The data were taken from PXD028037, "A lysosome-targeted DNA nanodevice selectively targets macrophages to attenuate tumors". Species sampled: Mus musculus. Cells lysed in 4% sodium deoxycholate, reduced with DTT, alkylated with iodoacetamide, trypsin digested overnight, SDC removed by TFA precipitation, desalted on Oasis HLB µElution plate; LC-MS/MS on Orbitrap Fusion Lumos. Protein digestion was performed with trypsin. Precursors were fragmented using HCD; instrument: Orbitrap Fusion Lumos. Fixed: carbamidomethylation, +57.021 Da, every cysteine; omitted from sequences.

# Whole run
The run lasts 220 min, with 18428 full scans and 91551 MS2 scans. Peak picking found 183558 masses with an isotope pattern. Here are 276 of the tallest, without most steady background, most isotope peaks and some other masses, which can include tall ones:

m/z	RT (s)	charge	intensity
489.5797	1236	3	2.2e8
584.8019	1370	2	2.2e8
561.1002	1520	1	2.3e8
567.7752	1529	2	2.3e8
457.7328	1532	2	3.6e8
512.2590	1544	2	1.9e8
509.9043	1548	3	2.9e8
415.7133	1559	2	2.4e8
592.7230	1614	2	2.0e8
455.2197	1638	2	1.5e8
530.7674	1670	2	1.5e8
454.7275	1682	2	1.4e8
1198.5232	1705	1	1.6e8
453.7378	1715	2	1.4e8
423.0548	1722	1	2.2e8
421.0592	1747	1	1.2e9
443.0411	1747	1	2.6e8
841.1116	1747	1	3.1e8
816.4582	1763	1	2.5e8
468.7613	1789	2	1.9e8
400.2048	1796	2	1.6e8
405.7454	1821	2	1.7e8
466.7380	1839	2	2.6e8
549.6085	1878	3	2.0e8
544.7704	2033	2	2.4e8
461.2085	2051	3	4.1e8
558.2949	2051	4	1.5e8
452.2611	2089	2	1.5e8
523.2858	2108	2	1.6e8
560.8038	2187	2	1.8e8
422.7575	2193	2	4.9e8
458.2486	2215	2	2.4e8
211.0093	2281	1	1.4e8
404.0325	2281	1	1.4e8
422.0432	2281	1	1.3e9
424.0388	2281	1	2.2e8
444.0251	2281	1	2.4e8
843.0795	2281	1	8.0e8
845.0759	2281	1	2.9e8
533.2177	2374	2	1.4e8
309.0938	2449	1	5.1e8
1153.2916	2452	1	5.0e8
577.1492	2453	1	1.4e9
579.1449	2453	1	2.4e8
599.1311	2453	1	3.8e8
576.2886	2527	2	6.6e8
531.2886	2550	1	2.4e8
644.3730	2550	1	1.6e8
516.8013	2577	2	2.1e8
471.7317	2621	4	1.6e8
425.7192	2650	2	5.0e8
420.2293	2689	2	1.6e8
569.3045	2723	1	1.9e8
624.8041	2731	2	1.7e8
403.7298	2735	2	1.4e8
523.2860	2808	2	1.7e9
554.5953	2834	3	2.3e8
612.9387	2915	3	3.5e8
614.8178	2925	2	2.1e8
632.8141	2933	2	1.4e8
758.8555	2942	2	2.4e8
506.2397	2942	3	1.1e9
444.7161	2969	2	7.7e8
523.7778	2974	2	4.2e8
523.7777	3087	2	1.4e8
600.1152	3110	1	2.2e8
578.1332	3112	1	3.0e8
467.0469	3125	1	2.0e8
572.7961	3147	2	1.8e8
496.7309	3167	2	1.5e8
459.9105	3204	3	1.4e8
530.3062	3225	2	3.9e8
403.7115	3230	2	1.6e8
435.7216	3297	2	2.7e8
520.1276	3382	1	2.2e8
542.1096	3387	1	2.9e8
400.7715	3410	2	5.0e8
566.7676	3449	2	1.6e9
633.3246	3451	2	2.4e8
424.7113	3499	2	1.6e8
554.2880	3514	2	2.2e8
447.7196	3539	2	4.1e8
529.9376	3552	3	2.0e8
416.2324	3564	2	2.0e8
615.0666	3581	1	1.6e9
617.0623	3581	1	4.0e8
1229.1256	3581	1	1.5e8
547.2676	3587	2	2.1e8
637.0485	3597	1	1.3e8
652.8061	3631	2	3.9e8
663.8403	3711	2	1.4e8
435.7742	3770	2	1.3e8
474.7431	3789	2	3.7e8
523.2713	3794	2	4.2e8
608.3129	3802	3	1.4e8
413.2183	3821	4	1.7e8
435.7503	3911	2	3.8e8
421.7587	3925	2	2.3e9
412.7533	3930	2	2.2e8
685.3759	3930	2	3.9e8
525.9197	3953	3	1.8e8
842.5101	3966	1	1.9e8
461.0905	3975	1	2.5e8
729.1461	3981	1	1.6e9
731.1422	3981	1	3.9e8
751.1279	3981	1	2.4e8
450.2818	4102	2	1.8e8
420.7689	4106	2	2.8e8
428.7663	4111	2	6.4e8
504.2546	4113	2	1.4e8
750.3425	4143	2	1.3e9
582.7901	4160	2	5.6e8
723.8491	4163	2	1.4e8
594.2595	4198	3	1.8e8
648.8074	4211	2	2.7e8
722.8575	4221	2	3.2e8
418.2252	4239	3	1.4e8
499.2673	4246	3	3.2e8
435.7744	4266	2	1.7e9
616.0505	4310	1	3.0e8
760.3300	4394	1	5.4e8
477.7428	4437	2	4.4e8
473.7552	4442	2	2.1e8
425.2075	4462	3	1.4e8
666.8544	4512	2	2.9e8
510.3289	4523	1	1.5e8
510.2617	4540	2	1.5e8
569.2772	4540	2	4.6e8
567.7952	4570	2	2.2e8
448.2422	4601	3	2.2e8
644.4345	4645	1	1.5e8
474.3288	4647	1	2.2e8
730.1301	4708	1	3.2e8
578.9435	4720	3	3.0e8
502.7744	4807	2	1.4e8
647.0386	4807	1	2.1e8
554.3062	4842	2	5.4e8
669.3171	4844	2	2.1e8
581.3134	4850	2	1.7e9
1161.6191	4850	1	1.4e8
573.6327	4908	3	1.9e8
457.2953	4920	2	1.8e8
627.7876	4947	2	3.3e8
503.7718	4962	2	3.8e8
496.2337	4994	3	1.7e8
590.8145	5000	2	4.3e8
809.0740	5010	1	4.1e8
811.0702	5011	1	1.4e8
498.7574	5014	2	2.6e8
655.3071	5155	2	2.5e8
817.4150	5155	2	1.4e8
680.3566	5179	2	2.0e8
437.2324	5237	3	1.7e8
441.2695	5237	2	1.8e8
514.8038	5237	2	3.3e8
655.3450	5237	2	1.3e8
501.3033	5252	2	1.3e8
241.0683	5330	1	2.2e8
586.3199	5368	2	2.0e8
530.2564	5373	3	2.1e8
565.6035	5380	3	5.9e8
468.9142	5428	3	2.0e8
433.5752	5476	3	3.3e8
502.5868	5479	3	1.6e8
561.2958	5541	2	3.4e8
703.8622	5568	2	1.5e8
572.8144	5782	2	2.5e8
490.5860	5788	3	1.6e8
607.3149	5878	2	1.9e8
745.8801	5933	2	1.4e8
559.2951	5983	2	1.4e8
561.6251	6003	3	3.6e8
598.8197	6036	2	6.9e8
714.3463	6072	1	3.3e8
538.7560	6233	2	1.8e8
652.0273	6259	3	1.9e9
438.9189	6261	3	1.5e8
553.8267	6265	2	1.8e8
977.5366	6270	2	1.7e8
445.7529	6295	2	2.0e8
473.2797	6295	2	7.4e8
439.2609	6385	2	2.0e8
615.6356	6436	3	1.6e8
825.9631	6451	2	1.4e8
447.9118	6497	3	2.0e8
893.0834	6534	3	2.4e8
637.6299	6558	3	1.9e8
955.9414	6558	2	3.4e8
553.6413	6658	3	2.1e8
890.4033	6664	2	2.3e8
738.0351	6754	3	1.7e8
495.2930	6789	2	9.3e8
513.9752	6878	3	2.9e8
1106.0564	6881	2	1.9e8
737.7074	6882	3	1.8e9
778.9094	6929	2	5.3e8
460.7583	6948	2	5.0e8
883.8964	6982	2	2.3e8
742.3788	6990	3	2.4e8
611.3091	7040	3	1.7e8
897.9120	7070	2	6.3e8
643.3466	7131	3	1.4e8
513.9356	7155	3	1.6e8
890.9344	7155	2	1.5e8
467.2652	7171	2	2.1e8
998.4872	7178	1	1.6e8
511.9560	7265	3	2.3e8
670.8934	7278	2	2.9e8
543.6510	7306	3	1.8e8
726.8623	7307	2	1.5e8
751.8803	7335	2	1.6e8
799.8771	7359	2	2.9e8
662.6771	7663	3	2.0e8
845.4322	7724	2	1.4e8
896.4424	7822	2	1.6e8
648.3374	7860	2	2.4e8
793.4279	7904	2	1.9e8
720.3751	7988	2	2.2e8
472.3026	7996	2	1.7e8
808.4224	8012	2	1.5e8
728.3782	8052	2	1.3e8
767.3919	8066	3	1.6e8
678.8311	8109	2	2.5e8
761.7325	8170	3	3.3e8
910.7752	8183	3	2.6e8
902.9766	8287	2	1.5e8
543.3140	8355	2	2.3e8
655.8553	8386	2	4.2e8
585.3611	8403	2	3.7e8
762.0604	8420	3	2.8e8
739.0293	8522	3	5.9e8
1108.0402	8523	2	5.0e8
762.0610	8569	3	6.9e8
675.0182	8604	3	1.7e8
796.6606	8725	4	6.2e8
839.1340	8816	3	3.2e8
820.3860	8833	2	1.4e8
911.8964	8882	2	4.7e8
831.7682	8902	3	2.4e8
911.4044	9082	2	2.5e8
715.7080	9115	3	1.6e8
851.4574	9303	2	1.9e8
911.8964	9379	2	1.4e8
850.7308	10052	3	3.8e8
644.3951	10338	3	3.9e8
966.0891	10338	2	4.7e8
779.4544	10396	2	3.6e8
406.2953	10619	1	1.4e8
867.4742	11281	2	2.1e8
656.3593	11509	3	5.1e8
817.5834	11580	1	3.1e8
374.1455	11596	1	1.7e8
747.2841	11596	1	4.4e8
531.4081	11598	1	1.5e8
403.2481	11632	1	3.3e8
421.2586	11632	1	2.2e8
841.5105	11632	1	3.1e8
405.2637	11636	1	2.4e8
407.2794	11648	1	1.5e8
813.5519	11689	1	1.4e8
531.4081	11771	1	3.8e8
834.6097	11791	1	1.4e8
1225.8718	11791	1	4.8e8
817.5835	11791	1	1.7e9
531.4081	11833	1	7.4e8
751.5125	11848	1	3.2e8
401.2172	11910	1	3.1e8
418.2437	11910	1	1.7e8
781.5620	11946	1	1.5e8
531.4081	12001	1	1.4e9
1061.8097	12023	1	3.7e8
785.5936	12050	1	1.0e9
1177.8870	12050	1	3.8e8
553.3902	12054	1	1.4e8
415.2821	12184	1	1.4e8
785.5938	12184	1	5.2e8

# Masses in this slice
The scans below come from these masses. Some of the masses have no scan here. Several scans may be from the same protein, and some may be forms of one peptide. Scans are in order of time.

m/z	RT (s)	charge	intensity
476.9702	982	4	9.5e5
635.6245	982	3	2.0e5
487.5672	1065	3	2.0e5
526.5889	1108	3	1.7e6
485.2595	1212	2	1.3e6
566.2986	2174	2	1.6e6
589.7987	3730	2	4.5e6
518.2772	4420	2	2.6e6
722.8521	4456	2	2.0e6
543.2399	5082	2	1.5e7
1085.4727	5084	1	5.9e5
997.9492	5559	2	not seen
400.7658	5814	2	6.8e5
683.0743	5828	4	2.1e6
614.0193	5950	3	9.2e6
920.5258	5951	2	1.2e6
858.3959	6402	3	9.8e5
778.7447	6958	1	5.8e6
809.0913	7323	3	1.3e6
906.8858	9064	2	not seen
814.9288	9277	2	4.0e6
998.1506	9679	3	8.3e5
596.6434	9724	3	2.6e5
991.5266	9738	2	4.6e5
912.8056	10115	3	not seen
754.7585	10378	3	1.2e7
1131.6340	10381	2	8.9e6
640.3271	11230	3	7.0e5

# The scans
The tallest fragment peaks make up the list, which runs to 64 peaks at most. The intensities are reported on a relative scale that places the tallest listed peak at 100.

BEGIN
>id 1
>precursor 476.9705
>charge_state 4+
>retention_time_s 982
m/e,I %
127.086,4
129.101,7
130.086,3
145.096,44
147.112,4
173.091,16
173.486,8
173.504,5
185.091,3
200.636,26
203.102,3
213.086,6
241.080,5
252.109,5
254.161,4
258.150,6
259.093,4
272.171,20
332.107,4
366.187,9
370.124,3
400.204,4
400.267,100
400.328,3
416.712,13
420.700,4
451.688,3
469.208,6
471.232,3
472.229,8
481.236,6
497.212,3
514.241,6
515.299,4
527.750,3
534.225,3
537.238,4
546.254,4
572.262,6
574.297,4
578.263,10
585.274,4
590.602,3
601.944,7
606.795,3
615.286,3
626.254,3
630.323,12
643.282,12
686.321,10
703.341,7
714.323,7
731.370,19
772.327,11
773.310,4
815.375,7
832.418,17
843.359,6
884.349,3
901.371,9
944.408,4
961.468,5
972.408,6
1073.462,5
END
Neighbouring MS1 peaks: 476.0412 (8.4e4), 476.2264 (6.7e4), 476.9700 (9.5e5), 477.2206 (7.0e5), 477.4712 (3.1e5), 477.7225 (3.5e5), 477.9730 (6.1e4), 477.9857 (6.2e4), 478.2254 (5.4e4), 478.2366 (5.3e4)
What it could be:
1. TAQRDNEEETTDDPRK, 0.99
Annotation: 400.27 -> y3+; 145.10 -> a2+; 200.64 -> y3++; 731.37 -> y6+; 832.42 -> y7+; 173.09 -> b2+; 416.71 -> y7++; 630.32 -> y5+; 578.26 -> y14+++; 686.32 -> b6+; 366.19 -> y6++; 472.23 -> y8-H2O++; 129.10 -> y1-H2O+; 601.94 -> y15+++; 815.38 -> b7+; 481.24 -> y8++; 213.09 -> int(DP); 258.15 -> y4++; 514.24 -> int(QRDN); 1073.46 -> b9+; 961.47 -> y8+; 259.09 -> int(EE); 254.16 -> int(PR); 332.11 -> int(TDD); 147.11 -> y1+; 944.41 -> b8+; 537.24 -> b9++; 515.30 -> y4+; 130.09 -> y1-NH3+; 203.10 -> int(TT); 185.09 -> int(DP-CO); 471.23 -> int(AQRD)

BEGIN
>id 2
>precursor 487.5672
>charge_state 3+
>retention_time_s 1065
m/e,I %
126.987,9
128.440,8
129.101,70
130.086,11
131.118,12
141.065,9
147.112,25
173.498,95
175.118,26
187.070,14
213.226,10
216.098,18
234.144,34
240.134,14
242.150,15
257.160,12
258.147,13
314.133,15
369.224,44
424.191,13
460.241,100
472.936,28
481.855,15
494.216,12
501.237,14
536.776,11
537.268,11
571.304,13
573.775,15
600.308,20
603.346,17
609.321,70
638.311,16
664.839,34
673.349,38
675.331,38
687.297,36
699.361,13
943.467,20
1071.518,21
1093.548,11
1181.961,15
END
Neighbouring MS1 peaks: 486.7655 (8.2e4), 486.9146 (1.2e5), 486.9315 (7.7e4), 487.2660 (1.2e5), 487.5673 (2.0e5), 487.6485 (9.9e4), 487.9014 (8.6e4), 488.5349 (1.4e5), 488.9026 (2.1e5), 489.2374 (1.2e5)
What it could be:
1. ADGKEEGVSQPESK, 0.99
Annotation: 460.24 -> y4+; 129.10 -> y1-H2O+; 675.33 -> y6+; 687.30 -> b7+; 234.14 -> y2+; 147.11 -> y1+; 600.31 -> y11-H2O++; 216.10 -> a3+; 314.13 -> int(PES); 187.07 -> b2+; 501.24 -> b5+; 130.09 -> y1-NH3+

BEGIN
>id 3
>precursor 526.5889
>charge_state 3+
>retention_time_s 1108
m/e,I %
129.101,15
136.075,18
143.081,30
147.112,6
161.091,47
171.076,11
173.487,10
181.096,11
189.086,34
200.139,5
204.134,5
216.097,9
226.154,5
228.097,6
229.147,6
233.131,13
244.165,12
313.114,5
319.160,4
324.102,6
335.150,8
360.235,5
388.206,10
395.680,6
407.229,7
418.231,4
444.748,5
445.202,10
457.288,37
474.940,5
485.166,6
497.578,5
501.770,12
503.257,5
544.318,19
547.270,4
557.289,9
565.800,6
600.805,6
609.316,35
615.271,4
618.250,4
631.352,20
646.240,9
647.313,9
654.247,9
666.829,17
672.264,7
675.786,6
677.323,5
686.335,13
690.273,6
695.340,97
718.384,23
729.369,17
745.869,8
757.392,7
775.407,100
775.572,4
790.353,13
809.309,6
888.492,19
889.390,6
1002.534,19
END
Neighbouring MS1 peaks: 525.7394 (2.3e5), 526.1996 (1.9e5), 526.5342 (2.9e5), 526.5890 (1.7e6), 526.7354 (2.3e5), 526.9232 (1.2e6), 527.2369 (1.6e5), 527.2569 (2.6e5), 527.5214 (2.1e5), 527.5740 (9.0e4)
What it could be:
1. STGDSQNLGSSSPGRK, 0.99
Annotation: 775.41 -> y8+; 695.34 -> y14++; 161.09 -> a2+; 457.29 -> y4+; 609.32 -> y12++; 189.09 -> b2+; 718.38 -> y7+; 631.35 -> y6+; 544.32 -> y5+; 1002.53 -> y10+; 888.49 -> y9+; 666.83 -> y13++; 129.10 -> y1-H2O+; 686.34 -> y14-H2O++; 501.77 -> y10++; 171.08 -> b2-H2O+; 388.21 -> y8++; 557.29 -> y11-NH3++; 216.10 -> int(SQ); 745.87 -> y15++; 757.39 -> y8-H2O+; 672.26 -> b7-H2O+; 147.11 -> y1+; 690.27 -> b7+; 229.15 -> y4++; 600.81 -> y12-NH3++; 228.10 -> b3-H2O+; 565.80 -> y11++; 444.75 -> y9++; 497.58 -> y15+++; 360.24 -> y3+

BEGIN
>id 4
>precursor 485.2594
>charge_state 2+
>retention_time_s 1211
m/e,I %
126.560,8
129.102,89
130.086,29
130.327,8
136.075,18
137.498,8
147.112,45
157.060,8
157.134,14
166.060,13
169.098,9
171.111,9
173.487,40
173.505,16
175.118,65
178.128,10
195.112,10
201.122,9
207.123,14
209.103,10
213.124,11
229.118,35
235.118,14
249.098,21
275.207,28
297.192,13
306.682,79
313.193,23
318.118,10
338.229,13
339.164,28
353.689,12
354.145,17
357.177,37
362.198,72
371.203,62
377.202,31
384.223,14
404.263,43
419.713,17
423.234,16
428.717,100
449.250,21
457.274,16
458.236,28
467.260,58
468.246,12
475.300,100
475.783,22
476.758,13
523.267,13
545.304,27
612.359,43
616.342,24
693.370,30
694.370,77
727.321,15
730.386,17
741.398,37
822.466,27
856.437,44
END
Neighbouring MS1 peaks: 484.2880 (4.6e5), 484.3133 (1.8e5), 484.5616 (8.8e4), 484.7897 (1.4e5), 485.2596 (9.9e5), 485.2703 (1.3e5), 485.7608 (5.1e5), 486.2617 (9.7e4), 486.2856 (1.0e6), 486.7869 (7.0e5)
What it could be:
1. IDEHATKR, 0.99
Annotation: 475.30 -> y4+; 428.72 -> y7++; 306.68 -> y5++; 362.20 -> y6-H2O++; 175.12 -> y1+; 371.20 -> y6++; 856.44 -> y7+; 612.36 -> y5+; 404.26 -> y3+; 741.40 -> y6+; 229.12 -> b2+; 419.71 -> y7-H2O++; 209.10 -> int(HA); 201.12 -> a2+

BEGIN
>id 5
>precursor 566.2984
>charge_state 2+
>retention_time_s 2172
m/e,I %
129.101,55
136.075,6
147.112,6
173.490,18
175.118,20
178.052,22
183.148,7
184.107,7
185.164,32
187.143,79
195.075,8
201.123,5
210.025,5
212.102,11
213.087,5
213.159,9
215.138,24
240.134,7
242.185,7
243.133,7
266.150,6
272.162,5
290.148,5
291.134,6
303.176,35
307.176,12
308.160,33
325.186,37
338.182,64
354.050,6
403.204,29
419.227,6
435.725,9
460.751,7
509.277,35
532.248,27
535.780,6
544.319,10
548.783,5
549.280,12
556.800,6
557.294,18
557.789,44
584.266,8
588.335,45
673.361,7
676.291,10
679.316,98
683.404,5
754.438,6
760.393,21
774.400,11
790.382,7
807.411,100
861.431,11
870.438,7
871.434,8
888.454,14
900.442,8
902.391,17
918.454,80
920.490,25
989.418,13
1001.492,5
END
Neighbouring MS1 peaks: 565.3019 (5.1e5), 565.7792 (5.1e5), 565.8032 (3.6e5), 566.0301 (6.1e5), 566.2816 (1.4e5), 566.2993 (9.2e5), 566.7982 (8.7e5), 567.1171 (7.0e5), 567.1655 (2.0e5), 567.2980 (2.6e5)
What it could be:
1. NPIKFEGGNR, 0.99
Annotation: 807.41 -> y7+; 679.32 -> y6+; 557.79 -> parent-NH3++; 325.19 -> b3+; 509.28 -> y9++; 308.16 -> b3-NH3+; 403.20 -> y4+; 532.25 -> y5+; 920.49 -> y8+; 175.12 -> y1+; 557.29 -> parent-H2O++; 307.18 -> b3-H2O+; 212.10 -> b2+; 195.08 -> b2-NH3+; 184.11 -> a2+; 460.75 -> y8++; 242.19 -> int(IK); 790.38 -> y7-NH3+
Probably mixed in: LEQSEAQLGR (2+), giving 243.13 -> b2+; 544.32 -> y5+; 673.36 -> y6+; 760.39 -> y7+; 888.45 -> y8+

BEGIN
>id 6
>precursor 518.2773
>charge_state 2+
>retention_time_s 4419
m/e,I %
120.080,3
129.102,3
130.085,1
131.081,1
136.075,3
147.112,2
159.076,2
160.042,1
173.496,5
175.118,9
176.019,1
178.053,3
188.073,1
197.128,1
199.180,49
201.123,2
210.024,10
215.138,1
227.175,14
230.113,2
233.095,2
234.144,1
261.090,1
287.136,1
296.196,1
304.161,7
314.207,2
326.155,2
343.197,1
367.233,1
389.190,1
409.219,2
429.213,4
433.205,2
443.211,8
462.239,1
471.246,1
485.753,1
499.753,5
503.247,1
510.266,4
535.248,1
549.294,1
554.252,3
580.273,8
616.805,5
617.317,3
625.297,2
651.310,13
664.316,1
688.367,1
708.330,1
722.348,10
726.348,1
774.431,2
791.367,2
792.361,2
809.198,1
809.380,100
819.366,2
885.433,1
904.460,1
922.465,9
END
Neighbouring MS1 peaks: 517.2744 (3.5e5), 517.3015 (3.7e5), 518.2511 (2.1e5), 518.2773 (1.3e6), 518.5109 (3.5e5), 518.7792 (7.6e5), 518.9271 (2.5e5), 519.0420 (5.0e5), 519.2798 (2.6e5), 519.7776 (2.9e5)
What it could be:
1. IISAAFEER, 0.99
Annotation: 809.38 -> y7+; 199.18 -> a2+; 227.18 -> b2+; 651.31 -> y5+; 722.35 -> y6+; 922.47 -> y8+; 175.12 -> y1+; 580.27 -> y4+; 304.16 -> y2+; 120.08 -> imm F; 230.11 -> int(SAA); 326.16 -> y5++; 159.08 -> int(SA); 201.12 -> int(IS); 791.37 -> y7-H2O+; 433.21 -> y3+; 314.21 -> b3+; 792.36 -> y7-NH3+; 131.08 -> int(SA-CO); 904.46 -> y8-H2O+; 296.20 -> b3-H2O+; 343.20 -> int(ISAA); 367.23 -> b4-H2O+; 287.14 -> y2-NH3+

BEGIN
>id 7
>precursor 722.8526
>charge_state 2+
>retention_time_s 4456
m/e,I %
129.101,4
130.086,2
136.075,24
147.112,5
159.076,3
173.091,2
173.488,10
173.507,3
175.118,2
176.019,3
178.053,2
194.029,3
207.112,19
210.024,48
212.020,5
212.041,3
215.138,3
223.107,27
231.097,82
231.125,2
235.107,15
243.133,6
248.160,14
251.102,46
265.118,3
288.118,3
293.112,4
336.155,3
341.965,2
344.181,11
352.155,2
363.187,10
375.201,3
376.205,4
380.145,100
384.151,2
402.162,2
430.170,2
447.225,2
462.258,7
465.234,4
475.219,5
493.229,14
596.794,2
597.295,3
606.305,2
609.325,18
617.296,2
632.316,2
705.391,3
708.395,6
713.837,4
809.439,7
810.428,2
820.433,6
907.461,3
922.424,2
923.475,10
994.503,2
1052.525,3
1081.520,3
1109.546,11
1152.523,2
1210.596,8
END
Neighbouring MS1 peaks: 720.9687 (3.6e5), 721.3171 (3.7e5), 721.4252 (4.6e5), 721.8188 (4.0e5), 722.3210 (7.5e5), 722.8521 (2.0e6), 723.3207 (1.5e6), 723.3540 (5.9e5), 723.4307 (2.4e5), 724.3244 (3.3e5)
What it could be:
1. YATGENTVFVDTK, 0.99
Annotation: 136.08 -> imm Y; 207.11 -> a2+; 609.33 -> y5+; 235.11 -> b2+; 248.16 -> y2+; 1109.55 -> y10+; 923.48 -> y8+; 363.19 -> y3+; 1210.60 -> y11+; 462.26 -> y4+; 809.44 -> y7+; 708.40 -> y6+; 147.11 -> y1+; 129.10 -> y1-H2O+; 1052.53 -> y9+; 288.12 -> int(TGE); 597.30 -> y11-H2O++ isotope; 336.16 -> b3+; 596.79 -> y11-H2O++; 130.09 -> y1-NH3+; 632.32 -> y12-H2O++; 402.16 -> int(TGEN)

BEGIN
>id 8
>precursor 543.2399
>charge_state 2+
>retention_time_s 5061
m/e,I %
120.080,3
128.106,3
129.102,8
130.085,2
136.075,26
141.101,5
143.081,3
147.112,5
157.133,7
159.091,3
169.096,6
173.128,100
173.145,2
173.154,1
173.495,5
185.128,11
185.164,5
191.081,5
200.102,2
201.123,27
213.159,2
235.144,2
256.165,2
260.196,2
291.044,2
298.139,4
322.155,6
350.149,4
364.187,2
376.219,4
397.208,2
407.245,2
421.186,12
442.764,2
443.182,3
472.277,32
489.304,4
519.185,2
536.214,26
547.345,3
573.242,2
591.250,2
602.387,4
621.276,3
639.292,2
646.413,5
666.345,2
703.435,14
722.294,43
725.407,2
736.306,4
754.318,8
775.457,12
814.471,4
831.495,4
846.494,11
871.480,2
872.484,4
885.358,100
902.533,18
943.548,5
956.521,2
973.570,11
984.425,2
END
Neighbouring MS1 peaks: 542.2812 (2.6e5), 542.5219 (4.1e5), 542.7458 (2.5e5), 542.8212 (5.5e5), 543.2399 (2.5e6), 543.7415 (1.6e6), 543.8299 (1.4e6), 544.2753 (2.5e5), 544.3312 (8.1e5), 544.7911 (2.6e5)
What it could be:
1. TVYWDRDM, 0.99
Annotation: 173.13 -> a2+; 885.36 -> y6+; 722.29 -> y5+; 201.12 -> b2+; 536.21 -> y4+; 136.08 -> imm Y; 421.19 -> y3+; 322.16 -> int(YW-CO); 350.15 -> int(YW); 443.18 -> y6++; 159.09 -> imm W; 621.28 -> int(YWDR); 984.43 -> y7+; 519.19 -> y4-NH3+; 364.19 -> b3+; 573.24 -> int(WDRD)
Probably mixed in: IAAQTLLGTAK (2+), giving 147.11 -> y1+; 185.13 -> b2+; 256.17 -> b3+; 376.22 -> y4+; 489.30 -> y5+; 602.39 -> y6+; 703.44 -> y7+; 831.50 -> y8+; 902.53 -> y9+; 973.57 -> y10+

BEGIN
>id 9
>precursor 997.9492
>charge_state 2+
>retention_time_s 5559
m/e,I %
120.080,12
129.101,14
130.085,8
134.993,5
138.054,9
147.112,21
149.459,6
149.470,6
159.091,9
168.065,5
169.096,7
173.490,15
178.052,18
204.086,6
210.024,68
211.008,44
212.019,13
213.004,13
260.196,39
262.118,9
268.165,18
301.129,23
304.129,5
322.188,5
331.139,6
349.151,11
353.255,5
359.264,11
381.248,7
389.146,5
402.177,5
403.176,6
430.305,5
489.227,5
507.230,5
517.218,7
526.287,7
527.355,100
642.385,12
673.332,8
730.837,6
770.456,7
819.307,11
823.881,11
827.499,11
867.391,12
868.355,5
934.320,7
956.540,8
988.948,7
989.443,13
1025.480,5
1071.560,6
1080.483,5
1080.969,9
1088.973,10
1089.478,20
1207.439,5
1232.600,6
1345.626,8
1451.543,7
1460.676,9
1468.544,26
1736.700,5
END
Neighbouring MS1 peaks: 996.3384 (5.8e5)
What it could be:
1. GGFSWDNCDEGKDPAVIK, 0.99
Annotation: 527.36 -> y5+; 260.20 -> y2+; 1468.54 -> b13+; 147.11 -> y1+; 268.17 -> int(PAV); 129.10 -> y1-H2O+; 989.44 -> parent-NH3++; 642.39 -> y6+; 120.08 -> imm F; 867.39 -> y15++; 359.26 -> y3+; 827.50 -> y8+; 349.15 -> b4+; 823.88 -> y14++; 262.12 -> b3+; 1460.68 -> y13+; 159.09 -> imm W; 130.09 -> y1-NH3+; 673.33 -> y12++; 956.54 -> y9+; 1345.63 -> y12+; 1451.54 -> b13-NH3+; 381.25 -> int(PAVI); 169.10 -> int(PA); 517.22 -> b5-H2O+; 988.95 -> parent-H2O++; 1071.56 -> y10+; 331.14 -> b4-H2O+; 730.84 -> y13++; 430.31 -> y4+; 868.36 -> b16++; 389.15 -> int(SWD)

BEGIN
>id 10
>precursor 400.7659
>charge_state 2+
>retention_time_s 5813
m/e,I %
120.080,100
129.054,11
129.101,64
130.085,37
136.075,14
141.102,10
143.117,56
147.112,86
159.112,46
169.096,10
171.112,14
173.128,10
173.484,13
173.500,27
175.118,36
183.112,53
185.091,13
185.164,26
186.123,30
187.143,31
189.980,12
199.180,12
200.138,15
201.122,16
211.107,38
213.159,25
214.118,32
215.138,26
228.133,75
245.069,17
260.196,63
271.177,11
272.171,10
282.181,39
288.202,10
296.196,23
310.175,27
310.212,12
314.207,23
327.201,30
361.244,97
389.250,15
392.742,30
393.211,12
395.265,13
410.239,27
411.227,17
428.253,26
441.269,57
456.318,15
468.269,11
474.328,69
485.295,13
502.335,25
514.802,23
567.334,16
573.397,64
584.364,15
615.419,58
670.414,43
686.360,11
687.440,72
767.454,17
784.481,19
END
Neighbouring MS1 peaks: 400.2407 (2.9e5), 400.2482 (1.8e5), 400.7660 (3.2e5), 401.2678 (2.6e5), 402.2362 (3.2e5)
What it could be:
1. LNVLTLK, 0.99
Annotation: 361.24 -> y3+; 147.11 -> y1+; 228.13 -> b2+; 687.44 -> y6+; 474.33 -> y4+; 573.40 -> y5+; 129.10 -> y1-H2O+; 260.20 -> y2+; 670.41 -> y6-NH3+; 211.11 -> b2-NH3+; 130.09 -> y1-NH3+; 327.20 -> b3+; 310.18 -> b3-NH3+; 428.25 -> int(NVLT); 296.20 -> int(VLT-H2O); 314.21 -> int(VLT); 456.32 -> y4-H2O+; 200.14 -> a2+

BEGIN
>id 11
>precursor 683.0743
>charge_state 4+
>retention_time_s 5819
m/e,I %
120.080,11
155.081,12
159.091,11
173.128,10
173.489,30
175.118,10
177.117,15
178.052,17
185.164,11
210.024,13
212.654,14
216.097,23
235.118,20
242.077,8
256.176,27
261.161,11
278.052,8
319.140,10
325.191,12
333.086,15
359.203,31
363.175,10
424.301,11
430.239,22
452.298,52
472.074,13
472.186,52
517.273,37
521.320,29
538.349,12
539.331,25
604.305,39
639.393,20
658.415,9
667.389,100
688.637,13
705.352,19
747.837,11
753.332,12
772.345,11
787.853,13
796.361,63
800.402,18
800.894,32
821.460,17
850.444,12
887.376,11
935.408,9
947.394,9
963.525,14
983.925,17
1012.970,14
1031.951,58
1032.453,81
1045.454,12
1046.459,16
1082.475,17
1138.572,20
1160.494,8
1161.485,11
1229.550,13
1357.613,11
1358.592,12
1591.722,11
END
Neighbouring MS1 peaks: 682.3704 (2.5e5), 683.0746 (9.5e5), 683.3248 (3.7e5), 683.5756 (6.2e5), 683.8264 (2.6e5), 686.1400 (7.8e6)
What it could be:
1. RVPVSQPGMADPHQFFDDTSSAPSR, 0.99
Annotation: 667.39 -> b6+; 1032.45 -> y19++ isotope; 796.36 -> y14++; 1031.95 -> y19++; 452.30 -> b4+; 472.19 -> int(PGMAD); 604.31 -> y6+; 517.27 -> y5+; 359.20 -> y3+; 521.32 -> b5-H2O+; 256.18 -> b2+; 539.33 -> b5+; 216.10 -> int(SQ); 430.24 -> y4+; 235.12 -> int(PH); 639.39 -> a6+; 1138.57 -> b11+; 705.35 -> y7+; 1082.48 -> y10+; 821.46 -> b8+; 177.12 -> b3++; 1012.97 -> b18++; 1229.55 -> y11+; 787.85 -> y14-NH3++; 155.08 -> int(PG); 325.19 -> b6-H2O++; 1357.61 -> y12+; 747.84 -> y13++; 772.35 -> int(PHQFFD); 120.08 -> b2-NH3++; 1591.72 -> y14+; 261.16 -> b5-H2O++; 424.30 -> a4+; 175.12 -> y1+; 363.18 -> int(PHQ); 935.41 -> y9+

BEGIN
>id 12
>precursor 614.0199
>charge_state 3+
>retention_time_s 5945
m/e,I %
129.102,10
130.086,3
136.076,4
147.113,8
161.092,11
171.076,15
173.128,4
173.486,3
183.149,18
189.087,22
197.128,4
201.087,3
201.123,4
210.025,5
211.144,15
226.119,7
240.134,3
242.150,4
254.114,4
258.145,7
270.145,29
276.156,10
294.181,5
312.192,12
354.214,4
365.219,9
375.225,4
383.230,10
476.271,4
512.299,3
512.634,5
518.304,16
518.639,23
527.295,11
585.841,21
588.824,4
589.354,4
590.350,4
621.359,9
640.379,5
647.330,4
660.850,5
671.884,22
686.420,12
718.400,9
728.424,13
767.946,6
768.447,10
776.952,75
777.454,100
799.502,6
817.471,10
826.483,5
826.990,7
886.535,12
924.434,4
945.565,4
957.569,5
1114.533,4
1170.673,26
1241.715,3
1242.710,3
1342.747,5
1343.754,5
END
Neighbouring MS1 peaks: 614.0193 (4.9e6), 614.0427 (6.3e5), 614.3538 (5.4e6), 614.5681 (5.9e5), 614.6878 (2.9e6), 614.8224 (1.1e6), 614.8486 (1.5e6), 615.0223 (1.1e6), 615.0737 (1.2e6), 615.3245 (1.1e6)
What it could be:
1. TSVPLTAPQKVELTVEK, 0.99
Annotation: 777.45 -> y14++ isotope; 776.95 -> y14++; 270.15 -> b3-H2O+; 1170.67 -> y10+; 518.64 -> y14+++ isotope; 671.88 -> y12++; 189.09 -> b2+; 585.84 -> y10++; 183.15 -> int(PL-CO); 518.30 -> y14+++; 171.08 -> b2-H2O+; 211.14 -> int(PL); 728.42 -> y13++; 312.19 -> int(PLT); 161.09 -> a2+; 817.47 -> y7+; 129.10 -> y1-H2O+; 383.23 -> int(PLTA); 276.16 -> y2+; 768.45 -> y14-NH3++; 621.36 -> y11++; 718.40 -> y6+; 147.11 -> y1+; 826.99 -> y15++ isotope; 258.15 -> y2-H2O+; 226.12 -> int(PQ); 767.95 -> y14-H2O++; 826.48 -> y15++; 294.18 -> int(PLT-H2O); 1343.75 -> y12+ isotope; 1342.75 -> y12+; 201.12 -> int(TV); 354.21 -> int(PQK); 589.35 -> y5+; 197.13 -> int(VP); 945.57 -> y8+; 375.23 -> y3+; 476.27 -> y4+; 173.13 -> int(TV-CO); 512.30 -> b10++; 130.09 -> y1-NH3+; 1242.71 -> y11+ isotope; 1241.72 -> y11+

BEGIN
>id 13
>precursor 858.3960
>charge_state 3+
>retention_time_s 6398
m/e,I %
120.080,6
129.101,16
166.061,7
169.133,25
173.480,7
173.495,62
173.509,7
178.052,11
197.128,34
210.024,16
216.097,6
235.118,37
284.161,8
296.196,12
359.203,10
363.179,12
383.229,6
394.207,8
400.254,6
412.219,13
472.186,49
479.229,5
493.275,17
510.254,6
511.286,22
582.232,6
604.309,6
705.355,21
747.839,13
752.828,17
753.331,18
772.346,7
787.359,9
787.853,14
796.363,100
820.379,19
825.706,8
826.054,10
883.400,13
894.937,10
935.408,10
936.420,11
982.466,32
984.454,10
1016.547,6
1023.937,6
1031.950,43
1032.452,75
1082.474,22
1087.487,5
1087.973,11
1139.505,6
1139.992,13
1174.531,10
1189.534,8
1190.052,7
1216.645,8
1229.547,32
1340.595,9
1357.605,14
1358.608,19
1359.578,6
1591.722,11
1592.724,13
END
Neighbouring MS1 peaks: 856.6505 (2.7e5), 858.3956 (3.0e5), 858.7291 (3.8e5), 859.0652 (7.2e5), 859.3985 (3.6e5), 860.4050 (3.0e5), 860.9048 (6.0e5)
Compared with scan 11, this peptide measures about 156.10 Da lighter. Shared peaks include that scan's y9+, y10+, y11+, y12+, y13++, y14+, y14++ and y19++. Moved by the same mass: scan 11's b4+ to 296.20 (b3+ here), b5+ to 383.23 (b4+ here), b6+ to 511.29 (b5+ here), b11+ to 982.47 (b10+ here).
What it could be:
1. VPVSQPGMADPHQFFDDTSSAPSR, 0.99
Annotation: 796.36 -> y14++; 1032.45 -> y19++ isotope; 472.19 -> int(PGMAD); 1031.95 -> y19++; 235.12 -> int(PH); 197.13 -> b2+; 1229.55 -> y11+; 982.47 -> b10+; 169.13 -> a2+; 511.29 -> b5+; 1082.47 -> y10+; 705.36 -> y7+; 1358.61 -> y12+ isotope; 820.38 -> y8+; 493.28 -> b5-H2O+; 1357.61 -> y12+; 787.85 -> y14-NH3++; 412.22 -> int(PVSQ); 747.84 -> y13++; 1592.72 -> y14+ isotope; 296.20 -> b3+; 363.18 -> int(PHQ); 1591.72 -> y14+; 936.42 -> y9+ isotope; 935.41 -> y9+; 359.20 -> y3+; 1340.60 -> y12-NH3+; 787.36 -> y14-H2O++; 284.16 -> int(PVS); 772.35 -> int(PHQFFD); 1139.51 -> y21++; 120.08 -> imm F; 216.10 -> int(SQ); 383.23 -> b4+; 604.31 -> y6+

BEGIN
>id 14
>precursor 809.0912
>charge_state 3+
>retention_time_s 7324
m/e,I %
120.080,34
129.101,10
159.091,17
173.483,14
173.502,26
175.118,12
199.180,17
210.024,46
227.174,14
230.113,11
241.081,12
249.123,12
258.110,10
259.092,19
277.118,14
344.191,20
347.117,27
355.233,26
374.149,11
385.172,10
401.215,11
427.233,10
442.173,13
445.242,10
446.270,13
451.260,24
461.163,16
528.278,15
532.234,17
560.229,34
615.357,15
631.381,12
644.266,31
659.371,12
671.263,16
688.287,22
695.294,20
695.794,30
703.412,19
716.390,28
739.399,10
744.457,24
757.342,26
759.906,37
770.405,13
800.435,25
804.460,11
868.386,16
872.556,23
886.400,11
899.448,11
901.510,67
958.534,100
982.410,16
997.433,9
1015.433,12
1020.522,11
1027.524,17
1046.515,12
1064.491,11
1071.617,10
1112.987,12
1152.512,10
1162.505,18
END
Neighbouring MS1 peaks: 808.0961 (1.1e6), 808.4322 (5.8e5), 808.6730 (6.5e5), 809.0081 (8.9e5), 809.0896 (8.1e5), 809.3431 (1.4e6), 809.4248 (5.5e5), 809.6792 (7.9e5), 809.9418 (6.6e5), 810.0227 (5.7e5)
What it could be:
1. LLQPGTEPDSGTGTLGPTGSLGTLR, 0.90
Annotation: 958.53 -> y10+; 901.51 -> y9+; 355.23 -> b3+; 451.26 -> y9++; 703.41 -> y7+; 199.18 -> a2+; 227.17 -> b2+; 446.27 -> y4+; 175.12 -> y1+; 899.45 -> y19-H2O++; 804.46 -> y8+; 1071.62 -> y11+; 385.17 -> int(PGTE); 739.40 -> b7+

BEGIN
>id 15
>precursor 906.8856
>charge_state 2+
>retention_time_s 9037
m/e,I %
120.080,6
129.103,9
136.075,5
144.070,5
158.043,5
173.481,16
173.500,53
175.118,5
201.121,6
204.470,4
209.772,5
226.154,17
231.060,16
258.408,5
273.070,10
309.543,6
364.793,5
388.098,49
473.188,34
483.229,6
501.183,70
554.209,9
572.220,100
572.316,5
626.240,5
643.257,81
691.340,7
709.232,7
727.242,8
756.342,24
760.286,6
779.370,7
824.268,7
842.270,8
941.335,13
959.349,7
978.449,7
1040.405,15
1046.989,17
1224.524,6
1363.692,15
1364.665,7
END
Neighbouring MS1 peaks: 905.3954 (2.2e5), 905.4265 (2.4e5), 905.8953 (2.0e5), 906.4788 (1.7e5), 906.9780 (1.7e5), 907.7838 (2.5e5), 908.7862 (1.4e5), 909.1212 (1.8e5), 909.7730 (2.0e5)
What it could be: no confident match

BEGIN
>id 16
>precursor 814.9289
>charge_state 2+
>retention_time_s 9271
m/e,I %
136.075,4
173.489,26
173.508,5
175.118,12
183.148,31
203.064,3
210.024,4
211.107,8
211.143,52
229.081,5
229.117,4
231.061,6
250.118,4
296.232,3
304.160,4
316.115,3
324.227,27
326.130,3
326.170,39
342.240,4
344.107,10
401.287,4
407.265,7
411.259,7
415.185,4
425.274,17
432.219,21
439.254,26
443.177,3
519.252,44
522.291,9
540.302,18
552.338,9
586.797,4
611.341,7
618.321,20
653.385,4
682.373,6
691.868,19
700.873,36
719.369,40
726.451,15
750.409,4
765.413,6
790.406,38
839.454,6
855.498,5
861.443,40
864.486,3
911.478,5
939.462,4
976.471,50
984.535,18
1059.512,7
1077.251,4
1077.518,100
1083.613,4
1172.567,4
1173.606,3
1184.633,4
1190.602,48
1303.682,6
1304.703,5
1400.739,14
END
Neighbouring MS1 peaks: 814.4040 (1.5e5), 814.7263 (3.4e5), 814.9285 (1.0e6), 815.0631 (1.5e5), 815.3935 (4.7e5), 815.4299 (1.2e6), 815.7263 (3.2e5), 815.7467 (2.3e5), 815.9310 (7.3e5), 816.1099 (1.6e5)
What it could be:
1. QTTNTVEEPLDLIR, 0.65
Annotation: 691.87 -> y12-NH3++; 984.54 -> y8+; 726.45 -> y6+; 175.12 -> y1+; 855.50 -> y7+; 1083.61 -> y9+; 401.29 -> y3+; 1184.63 -> y10+

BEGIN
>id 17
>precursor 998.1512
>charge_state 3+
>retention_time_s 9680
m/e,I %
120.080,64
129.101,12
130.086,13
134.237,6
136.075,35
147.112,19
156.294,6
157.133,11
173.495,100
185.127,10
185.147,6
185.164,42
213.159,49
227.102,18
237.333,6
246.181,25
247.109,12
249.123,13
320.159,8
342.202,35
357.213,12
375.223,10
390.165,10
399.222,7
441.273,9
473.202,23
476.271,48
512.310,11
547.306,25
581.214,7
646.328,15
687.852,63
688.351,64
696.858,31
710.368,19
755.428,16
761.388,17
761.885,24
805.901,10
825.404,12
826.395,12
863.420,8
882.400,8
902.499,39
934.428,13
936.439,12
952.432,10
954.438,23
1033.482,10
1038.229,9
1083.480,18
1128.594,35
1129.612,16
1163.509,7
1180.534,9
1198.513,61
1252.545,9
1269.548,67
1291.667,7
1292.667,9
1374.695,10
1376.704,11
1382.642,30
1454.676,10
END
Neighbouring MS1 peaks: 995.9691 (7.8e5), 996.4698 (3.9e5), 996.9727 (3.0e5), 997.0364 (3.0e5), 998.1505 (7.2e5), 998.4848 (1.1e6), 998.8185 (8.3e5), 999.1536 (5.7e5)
What it could be:
1. VLEVAKDFPEYTFAIADEEDYATEVK, 0.99
Annotation: 1269.55 -> y11+; 688.35 -> b12-NH3++; 120.08 -> imm F; 687.85 -> b12-H2O++; 1198.51 -> y10+; 213.16 -> b2+; 476.27 -> y4+; 185.16 -> a2+; 902.50 -> b8+; 1128.59 -> b10+; 342.20 -> b3+; 136.08 -> imm Y; 696.86 -> b12++; 1382.64 -> y12+; 547.31 -> y5+; 246.18 -> y2+; 761.89 -> b13-NH3++; 954.44 -> y8+; 147.11 -> y1+; 710.37 -> y6+; 227.10 -> int(PE); 1083.48 -> y9+; 761.39 -> b13-H2O++; 755.43 -> b7+; 646.33 -> b11++; 130.09 -> y1-NH3+; 249.12 -> int(TF); 357.21 -> y3-H2O+; 825.40 -> y7+; 936.44 -> y8-H2O+; 129.10 -> y1-H2O+; 512.31 -> b5+; 157.13 -> int(AI-CO); 390.17 -> int(PEY); 185.13 -> int(AI); 805.90 -> b14++; 1374.70 -> b12-H2O+; 375.22 -> y3+; 441.27 -> b4+; 1292.67 -> b11+ isotope; 320.16 -> int(TFA); 1291.67 -> b11+

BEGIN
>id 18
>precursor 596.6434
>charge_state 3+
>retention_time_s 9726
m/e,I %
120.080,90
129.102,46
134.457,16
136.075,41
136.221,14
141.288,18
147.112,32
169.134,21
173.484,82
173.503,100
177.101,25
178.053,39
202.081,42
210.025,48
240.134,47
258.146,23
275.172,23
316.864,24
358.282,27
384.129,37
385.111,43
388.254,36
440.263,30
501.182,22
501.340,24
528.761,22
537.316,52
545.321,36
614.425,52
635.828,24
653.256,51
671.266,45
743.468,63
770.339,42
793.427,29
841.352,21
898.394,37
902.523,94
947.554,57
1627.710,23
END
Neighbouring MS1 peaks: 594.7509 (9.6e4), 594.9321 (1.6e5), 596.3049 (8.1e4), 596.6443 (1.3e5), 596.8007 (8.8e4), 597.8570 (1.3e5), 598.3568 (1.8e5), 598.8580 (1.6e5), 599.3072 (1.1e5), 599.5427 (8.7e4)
What it could be:
1. DPQGN[+0.9840]GTVAGFELLLQK, 0.98
Annotation: 120.08 -> imm F; 743.47 -> y6+; 947.55 -> y8+; 614.43 -> y5+; 653.26 -> b7-H2O+; 129.10 -> y1-H2O+; 671.27 -> b7+; 770.34 -> b8+; 898.39 -> b10+; 388.25 -> y3+; 147.11 -> y1+; 501.34 -> y4+; 258.15 -> y2-NH3+; 275.17 -> y2+

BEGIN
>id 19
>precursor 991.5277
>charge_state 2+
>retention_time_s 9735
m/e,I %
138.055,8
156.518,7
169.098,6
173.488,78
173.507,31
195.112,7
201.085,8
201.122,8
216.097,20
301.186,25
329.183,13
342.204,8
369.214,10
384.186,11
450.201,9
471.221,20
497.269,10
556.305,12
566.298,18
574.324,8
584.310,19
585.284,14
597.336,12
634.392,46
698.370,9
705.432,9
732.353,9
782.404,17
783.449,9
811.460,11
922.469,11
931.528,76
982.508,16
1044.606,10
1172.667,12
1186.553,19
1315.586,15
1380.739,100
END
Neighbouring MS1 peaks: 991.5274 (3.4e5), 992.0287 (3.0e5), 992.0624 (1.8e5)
What it could be:
1. TGGISSVPTLSSLNLFSSSK, 0.90
Annotation: 1380.74 -> y13+; 301.19 -> a4+; 216.10 -> b3+; 584.31 -> b7-H2O+; 782.40 -> y7+; 982.51 -> y9+; 329.18 -> b4+

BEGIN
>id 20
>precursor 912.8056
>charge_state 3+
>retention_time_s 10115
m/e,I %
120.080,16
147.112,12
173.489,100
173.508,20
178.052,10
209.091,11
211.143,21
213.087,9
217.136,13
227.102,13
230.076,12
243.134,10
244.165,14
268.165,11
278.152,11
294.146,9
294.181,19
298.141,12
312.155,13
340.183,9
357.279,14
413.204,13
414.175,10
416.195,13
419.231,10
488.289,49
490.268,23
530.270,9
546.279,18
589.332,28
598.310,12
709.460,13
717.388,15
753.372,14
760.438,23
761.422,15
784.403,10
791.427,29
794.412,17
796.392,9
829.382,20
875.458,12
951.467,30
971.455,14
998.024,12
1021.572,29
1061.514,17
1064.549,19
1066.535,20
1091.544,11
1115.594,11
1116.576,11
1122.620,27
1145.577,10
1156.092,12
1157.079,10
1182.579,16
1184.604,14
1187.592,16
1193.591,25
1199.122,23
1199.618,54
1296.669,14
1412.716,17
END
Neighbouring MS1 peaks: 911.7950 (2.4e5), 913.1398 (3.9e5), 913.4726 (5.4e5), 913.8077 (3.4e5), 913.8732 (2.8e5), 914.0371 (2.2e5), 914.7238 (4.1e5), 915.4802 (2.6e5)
What it could be:
1. EPIPAVLFHEPEAIELCTTTPLMK, 0.90
Annotation: 1199.62 -> y21++ isotope; 488.29 -> y4+; 951.47 -> y8+; 791.43 -> y7+; 589.33 -> y5+; 1193.59 -> y10+; 1199.12 -> y21++; 490.27 -> b5-H2O+; 1064.55 -> y9+; 1412.72 -> b13-H2O+; 120.08 -> imm F; 227.10 -> b2+; 298.14 -> int(PEA); 147.11 -> y1+; 278.15 -> y2+; 1115.59 -> b10-H2O+; 209.09 -> b2-H2O+; 268.17 -> int(PAV); 414.18 -> int(FHE); 419.23 -> b4-H2O+; 340.18 -> b3+

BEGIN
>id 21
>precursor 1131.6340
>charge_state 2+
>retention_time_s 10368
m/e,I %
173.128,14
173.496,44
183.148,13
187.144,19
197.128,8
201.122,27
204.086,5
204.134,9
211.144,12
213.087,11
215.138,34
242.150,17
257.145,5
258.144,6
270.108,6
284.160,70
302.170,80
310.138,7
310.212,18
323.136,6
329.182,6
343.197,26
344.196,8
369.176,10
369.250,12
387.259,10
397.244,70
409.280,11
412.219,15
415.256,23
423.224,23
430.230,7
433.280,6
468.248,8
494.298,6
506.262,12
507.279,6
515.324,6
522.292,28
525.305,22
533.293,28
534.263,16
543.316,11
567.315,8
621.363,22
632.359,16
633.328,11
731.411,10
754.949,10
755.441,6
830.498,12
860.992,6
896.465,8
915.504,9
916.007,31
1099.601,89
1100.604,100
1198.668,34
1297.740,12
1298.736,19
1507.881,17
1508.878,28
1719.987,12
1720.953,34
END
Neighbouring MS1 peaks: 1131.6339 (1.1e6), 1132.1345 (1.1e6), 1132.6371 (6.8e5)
What it could be:
1. SLTIQPDPIVVPGDVVVSLEGK, 0.99
Annotation: 1100.60 -> y11+ isotope; 1099.60 -> y11+; 302.17 -> b3+; 284.16 -> b3-H2O+; 397.24 -> b4-H2O+; 215.14 -> int(LT); 1198.67 -> y12+; 916.01 -> y18-NH3++; 533.29 -> y5+; 522.29 -> int(PDPIV); 1508.88 -> y15+ isotope; 201.12 -> b2+; 343.20 -> int(TIQ); 423.22 -> int(PDPI); 415.26 -> b4+; 525.31 -> b5-H2O+; 621.36 -> int(PDPIVV); 187.14 -> int(LT-CO); 310.21 -> int(PIV); 1507.88 -> y15+; 242.15 -> int(IQ); 632.36 -> y6+; 173.13 -> a2+; 183.15 -> int(PI-CO); 1297.74 -> y13+; 211.14 -> int(PI); 830.50 -> y8+; 213.09 -> int(PD); 543.32 -> b5+; 409.28 -> int(PIVV); 369.18 -> int(VPGD); 387.26 -> a4+; 915.50 -> y18-H2O++; 204.13 -> y2+; 197.13 -> int(VP); 567.32 -> int(PGDVVV); 468.25 -> int(PGDVV); 310.14 -> int(PDP); 270.11 -> int(PGD)

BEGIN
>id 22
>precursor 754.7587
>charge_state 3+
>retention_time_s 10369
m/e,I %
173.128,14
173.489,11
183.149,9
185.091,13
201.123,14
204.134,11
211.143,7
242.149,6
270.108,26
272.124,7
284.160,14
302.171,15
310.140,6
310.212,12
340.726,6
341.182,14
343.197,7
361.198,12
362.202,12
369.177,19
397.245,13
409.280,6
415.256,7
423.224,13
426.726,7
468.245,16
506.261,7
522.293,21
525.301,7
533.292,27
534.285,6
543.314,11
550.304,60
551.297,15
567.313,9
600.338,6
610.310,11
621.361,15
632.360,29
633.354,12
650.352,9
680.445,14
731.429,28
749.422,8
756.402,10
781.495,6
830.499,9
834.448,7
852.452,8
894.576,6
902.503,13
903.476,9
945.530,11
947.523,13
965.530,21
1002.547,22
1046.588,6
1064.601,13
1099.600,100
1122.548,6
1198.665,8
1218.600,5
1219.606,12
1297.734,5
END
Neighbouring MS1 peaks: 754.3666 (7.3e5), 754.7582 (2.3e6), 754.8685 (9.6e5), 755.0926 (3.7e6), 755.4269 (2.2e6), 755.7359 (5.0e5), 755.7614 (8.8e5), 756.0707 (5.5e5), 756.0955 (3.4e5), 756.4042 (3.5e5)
The same neutral mass as scan 21, at another charge and at about the same time. Recurring here: that scan's b5+, y2+, y5+, y6+, y8+, y11+, y12+ and y13+.
What it could be:
1. SLTIQPDPIVVPGDVVVSLEGK, 0.99
Annotation: 1099.60 -> y11+; 550.30 -> y11++; 632.36 -> y6+; 731.43 -> y7+; 533.29 -> y5+; 270.11 -> int(PGD); 1002.55 -> y10+; 522.29 -> int(PDPIV); 965.53 -> b9+; 369.18 -> int(VPGD); 468.25 -> int(PGDVV); 302.17 -> b3+; 621.36 -> int(PDPIVV); 201.12 -> b2+; 284.16 -> b3-H2O+; 173.13 -> a2+; 423.22 -> int(PDPI); 397.25 -> b4-H2O+; 1064.60 -> b10+; 947.52 -> b9-H2O+; 310.21 -> int(PIV); 204.13 -> y2+; 543.31 -> b5+; 945.53 -> y9+; 183.15 -> int(PI-CO); 567.31 -> int(PGDVVV); 830.50 -> y8+; 1198.67 -> y12+; 852.45 -> b8+; 272.12 -> int(GDV); 343.20 -> int(TIQ); 415.26 -> b4+; 525.30 -> b5-H2O+; 211.14 -> int(PI); 1046.59 -> b10-H2O+; 409.28 -> int(PIVV); 310.14 -> int(PDP); 242.15 -> int(IQ); 1297.73 -> y13+

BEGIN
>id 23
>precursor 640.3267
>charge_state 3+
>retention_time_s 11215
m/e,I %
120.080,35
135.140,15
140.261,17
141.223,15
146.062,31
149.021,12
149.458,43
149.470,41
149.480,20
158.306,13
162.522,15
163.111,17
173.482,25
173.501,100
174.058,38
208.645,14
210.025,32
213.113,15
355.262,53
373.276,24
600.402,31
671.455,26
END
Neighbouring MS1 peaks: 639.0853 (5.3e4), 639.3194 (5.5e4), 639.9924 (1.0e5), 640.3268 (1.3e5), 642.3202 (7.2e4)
What it could be: not identified

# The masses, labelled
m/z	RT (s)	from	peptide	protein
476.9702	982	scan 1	TAQRDNEEETTDDPRK	Cdc5l
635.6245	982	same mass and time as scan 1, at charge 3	TAQRDNEEETTDDPRK	Cdc5l
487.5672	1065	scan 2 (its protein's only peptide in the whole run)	ADGKEEGVSQPESK	Arid1b (rests on one peptide)
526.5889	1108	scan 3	STGDSQNLGSSSPGRK	Gas7
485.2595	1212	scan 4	IDEHATKR	Pdia4
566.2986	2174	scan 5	NPIKFEGGNR	Pdia4
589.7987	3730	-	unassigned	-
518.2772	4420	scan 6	IISAAFEER	Vps33a
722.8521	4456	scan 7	YATGENTVFVDTK	Osbpl9
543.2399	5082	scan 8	TVYWDRDM	B2m
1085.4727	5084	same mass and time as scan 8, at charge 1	TVYWDRDM	B2m
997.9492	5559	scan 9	GGFSWDNCDEGKDPAVIK	Gm2a
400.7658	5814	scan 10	LNVLTLK	Pid1
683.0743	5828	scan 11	RVPVSQPGMADPHQFFDDTSSAPSR	Yif1b
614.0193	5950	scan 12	TSVPLTAPQKVELTVEK	Gm2a
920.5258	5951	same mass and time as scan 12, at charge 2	TSVPLTAPQKVELTVEK	Gm2a
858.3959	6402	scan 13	VPVSQPGMADPHQFFDDTSSAPSR	Yif1b
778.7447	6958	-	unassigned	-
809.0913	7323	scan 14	LLQPGTEPDSGTGTLGPTGSLGTLR	Tor4a
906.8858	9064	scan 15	unassigned	-
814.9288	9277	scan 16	QTTNTVEEPLDLIR (uncertain)	Lsm3, if the peptide is right
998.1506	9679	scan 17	VLEVAKDFPEYTFAIADEEDYATEVK	Pdia4
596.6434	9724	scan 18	DPQGN[+0.9840]GTVAGFELLLQK	Gas7
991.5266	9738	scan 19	TGGISSVPTLSSLNLFSSSK	Lacc1
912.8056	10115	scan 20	EPIPAVLFHEPEAIELCTTTPLMK	Pid1
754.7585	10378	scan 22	SLTIQPDPIVVPGDVVVSLEGK	Gm2a
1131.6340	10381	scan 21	SLTIQPDPIVVPGDVVVSLEGK	Gm2a
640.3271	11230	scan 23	unassigned	-

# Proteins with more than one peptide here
- Scans 3 and 18: 2 peptides of Growth arrest-specific protein 7 (Gas7, Q60780). These scans cover residues 97-112 and 155-171 of its 421 residues.
- Scans 4, 5 and 17: 3 peptides of Protein disulfide-isomerase A4 (Pdia4, P08003). These scans cover residues 431-456, 606-615 and 624-631 of its 638 residues.
- Scans 9, 12, 21 and 22: 3 peptides of Ganglioside GM2 activator (Gm2a, Q60648). These scans cover residues 32-88 of its 193 residues.
- Scans 10 and 20: 2 peptides of PTB-containing, cubilin and LRP1-interacting protein (Pid1, Q3UBG2). These scans cover residues 20-26 and 28-51 of its 217 residues.
- Scans 11 and 13: 2 peptides of Protein YIF1B (Yif1b, Q9CX30). These scans cover residues 23-47 of its 311 residues.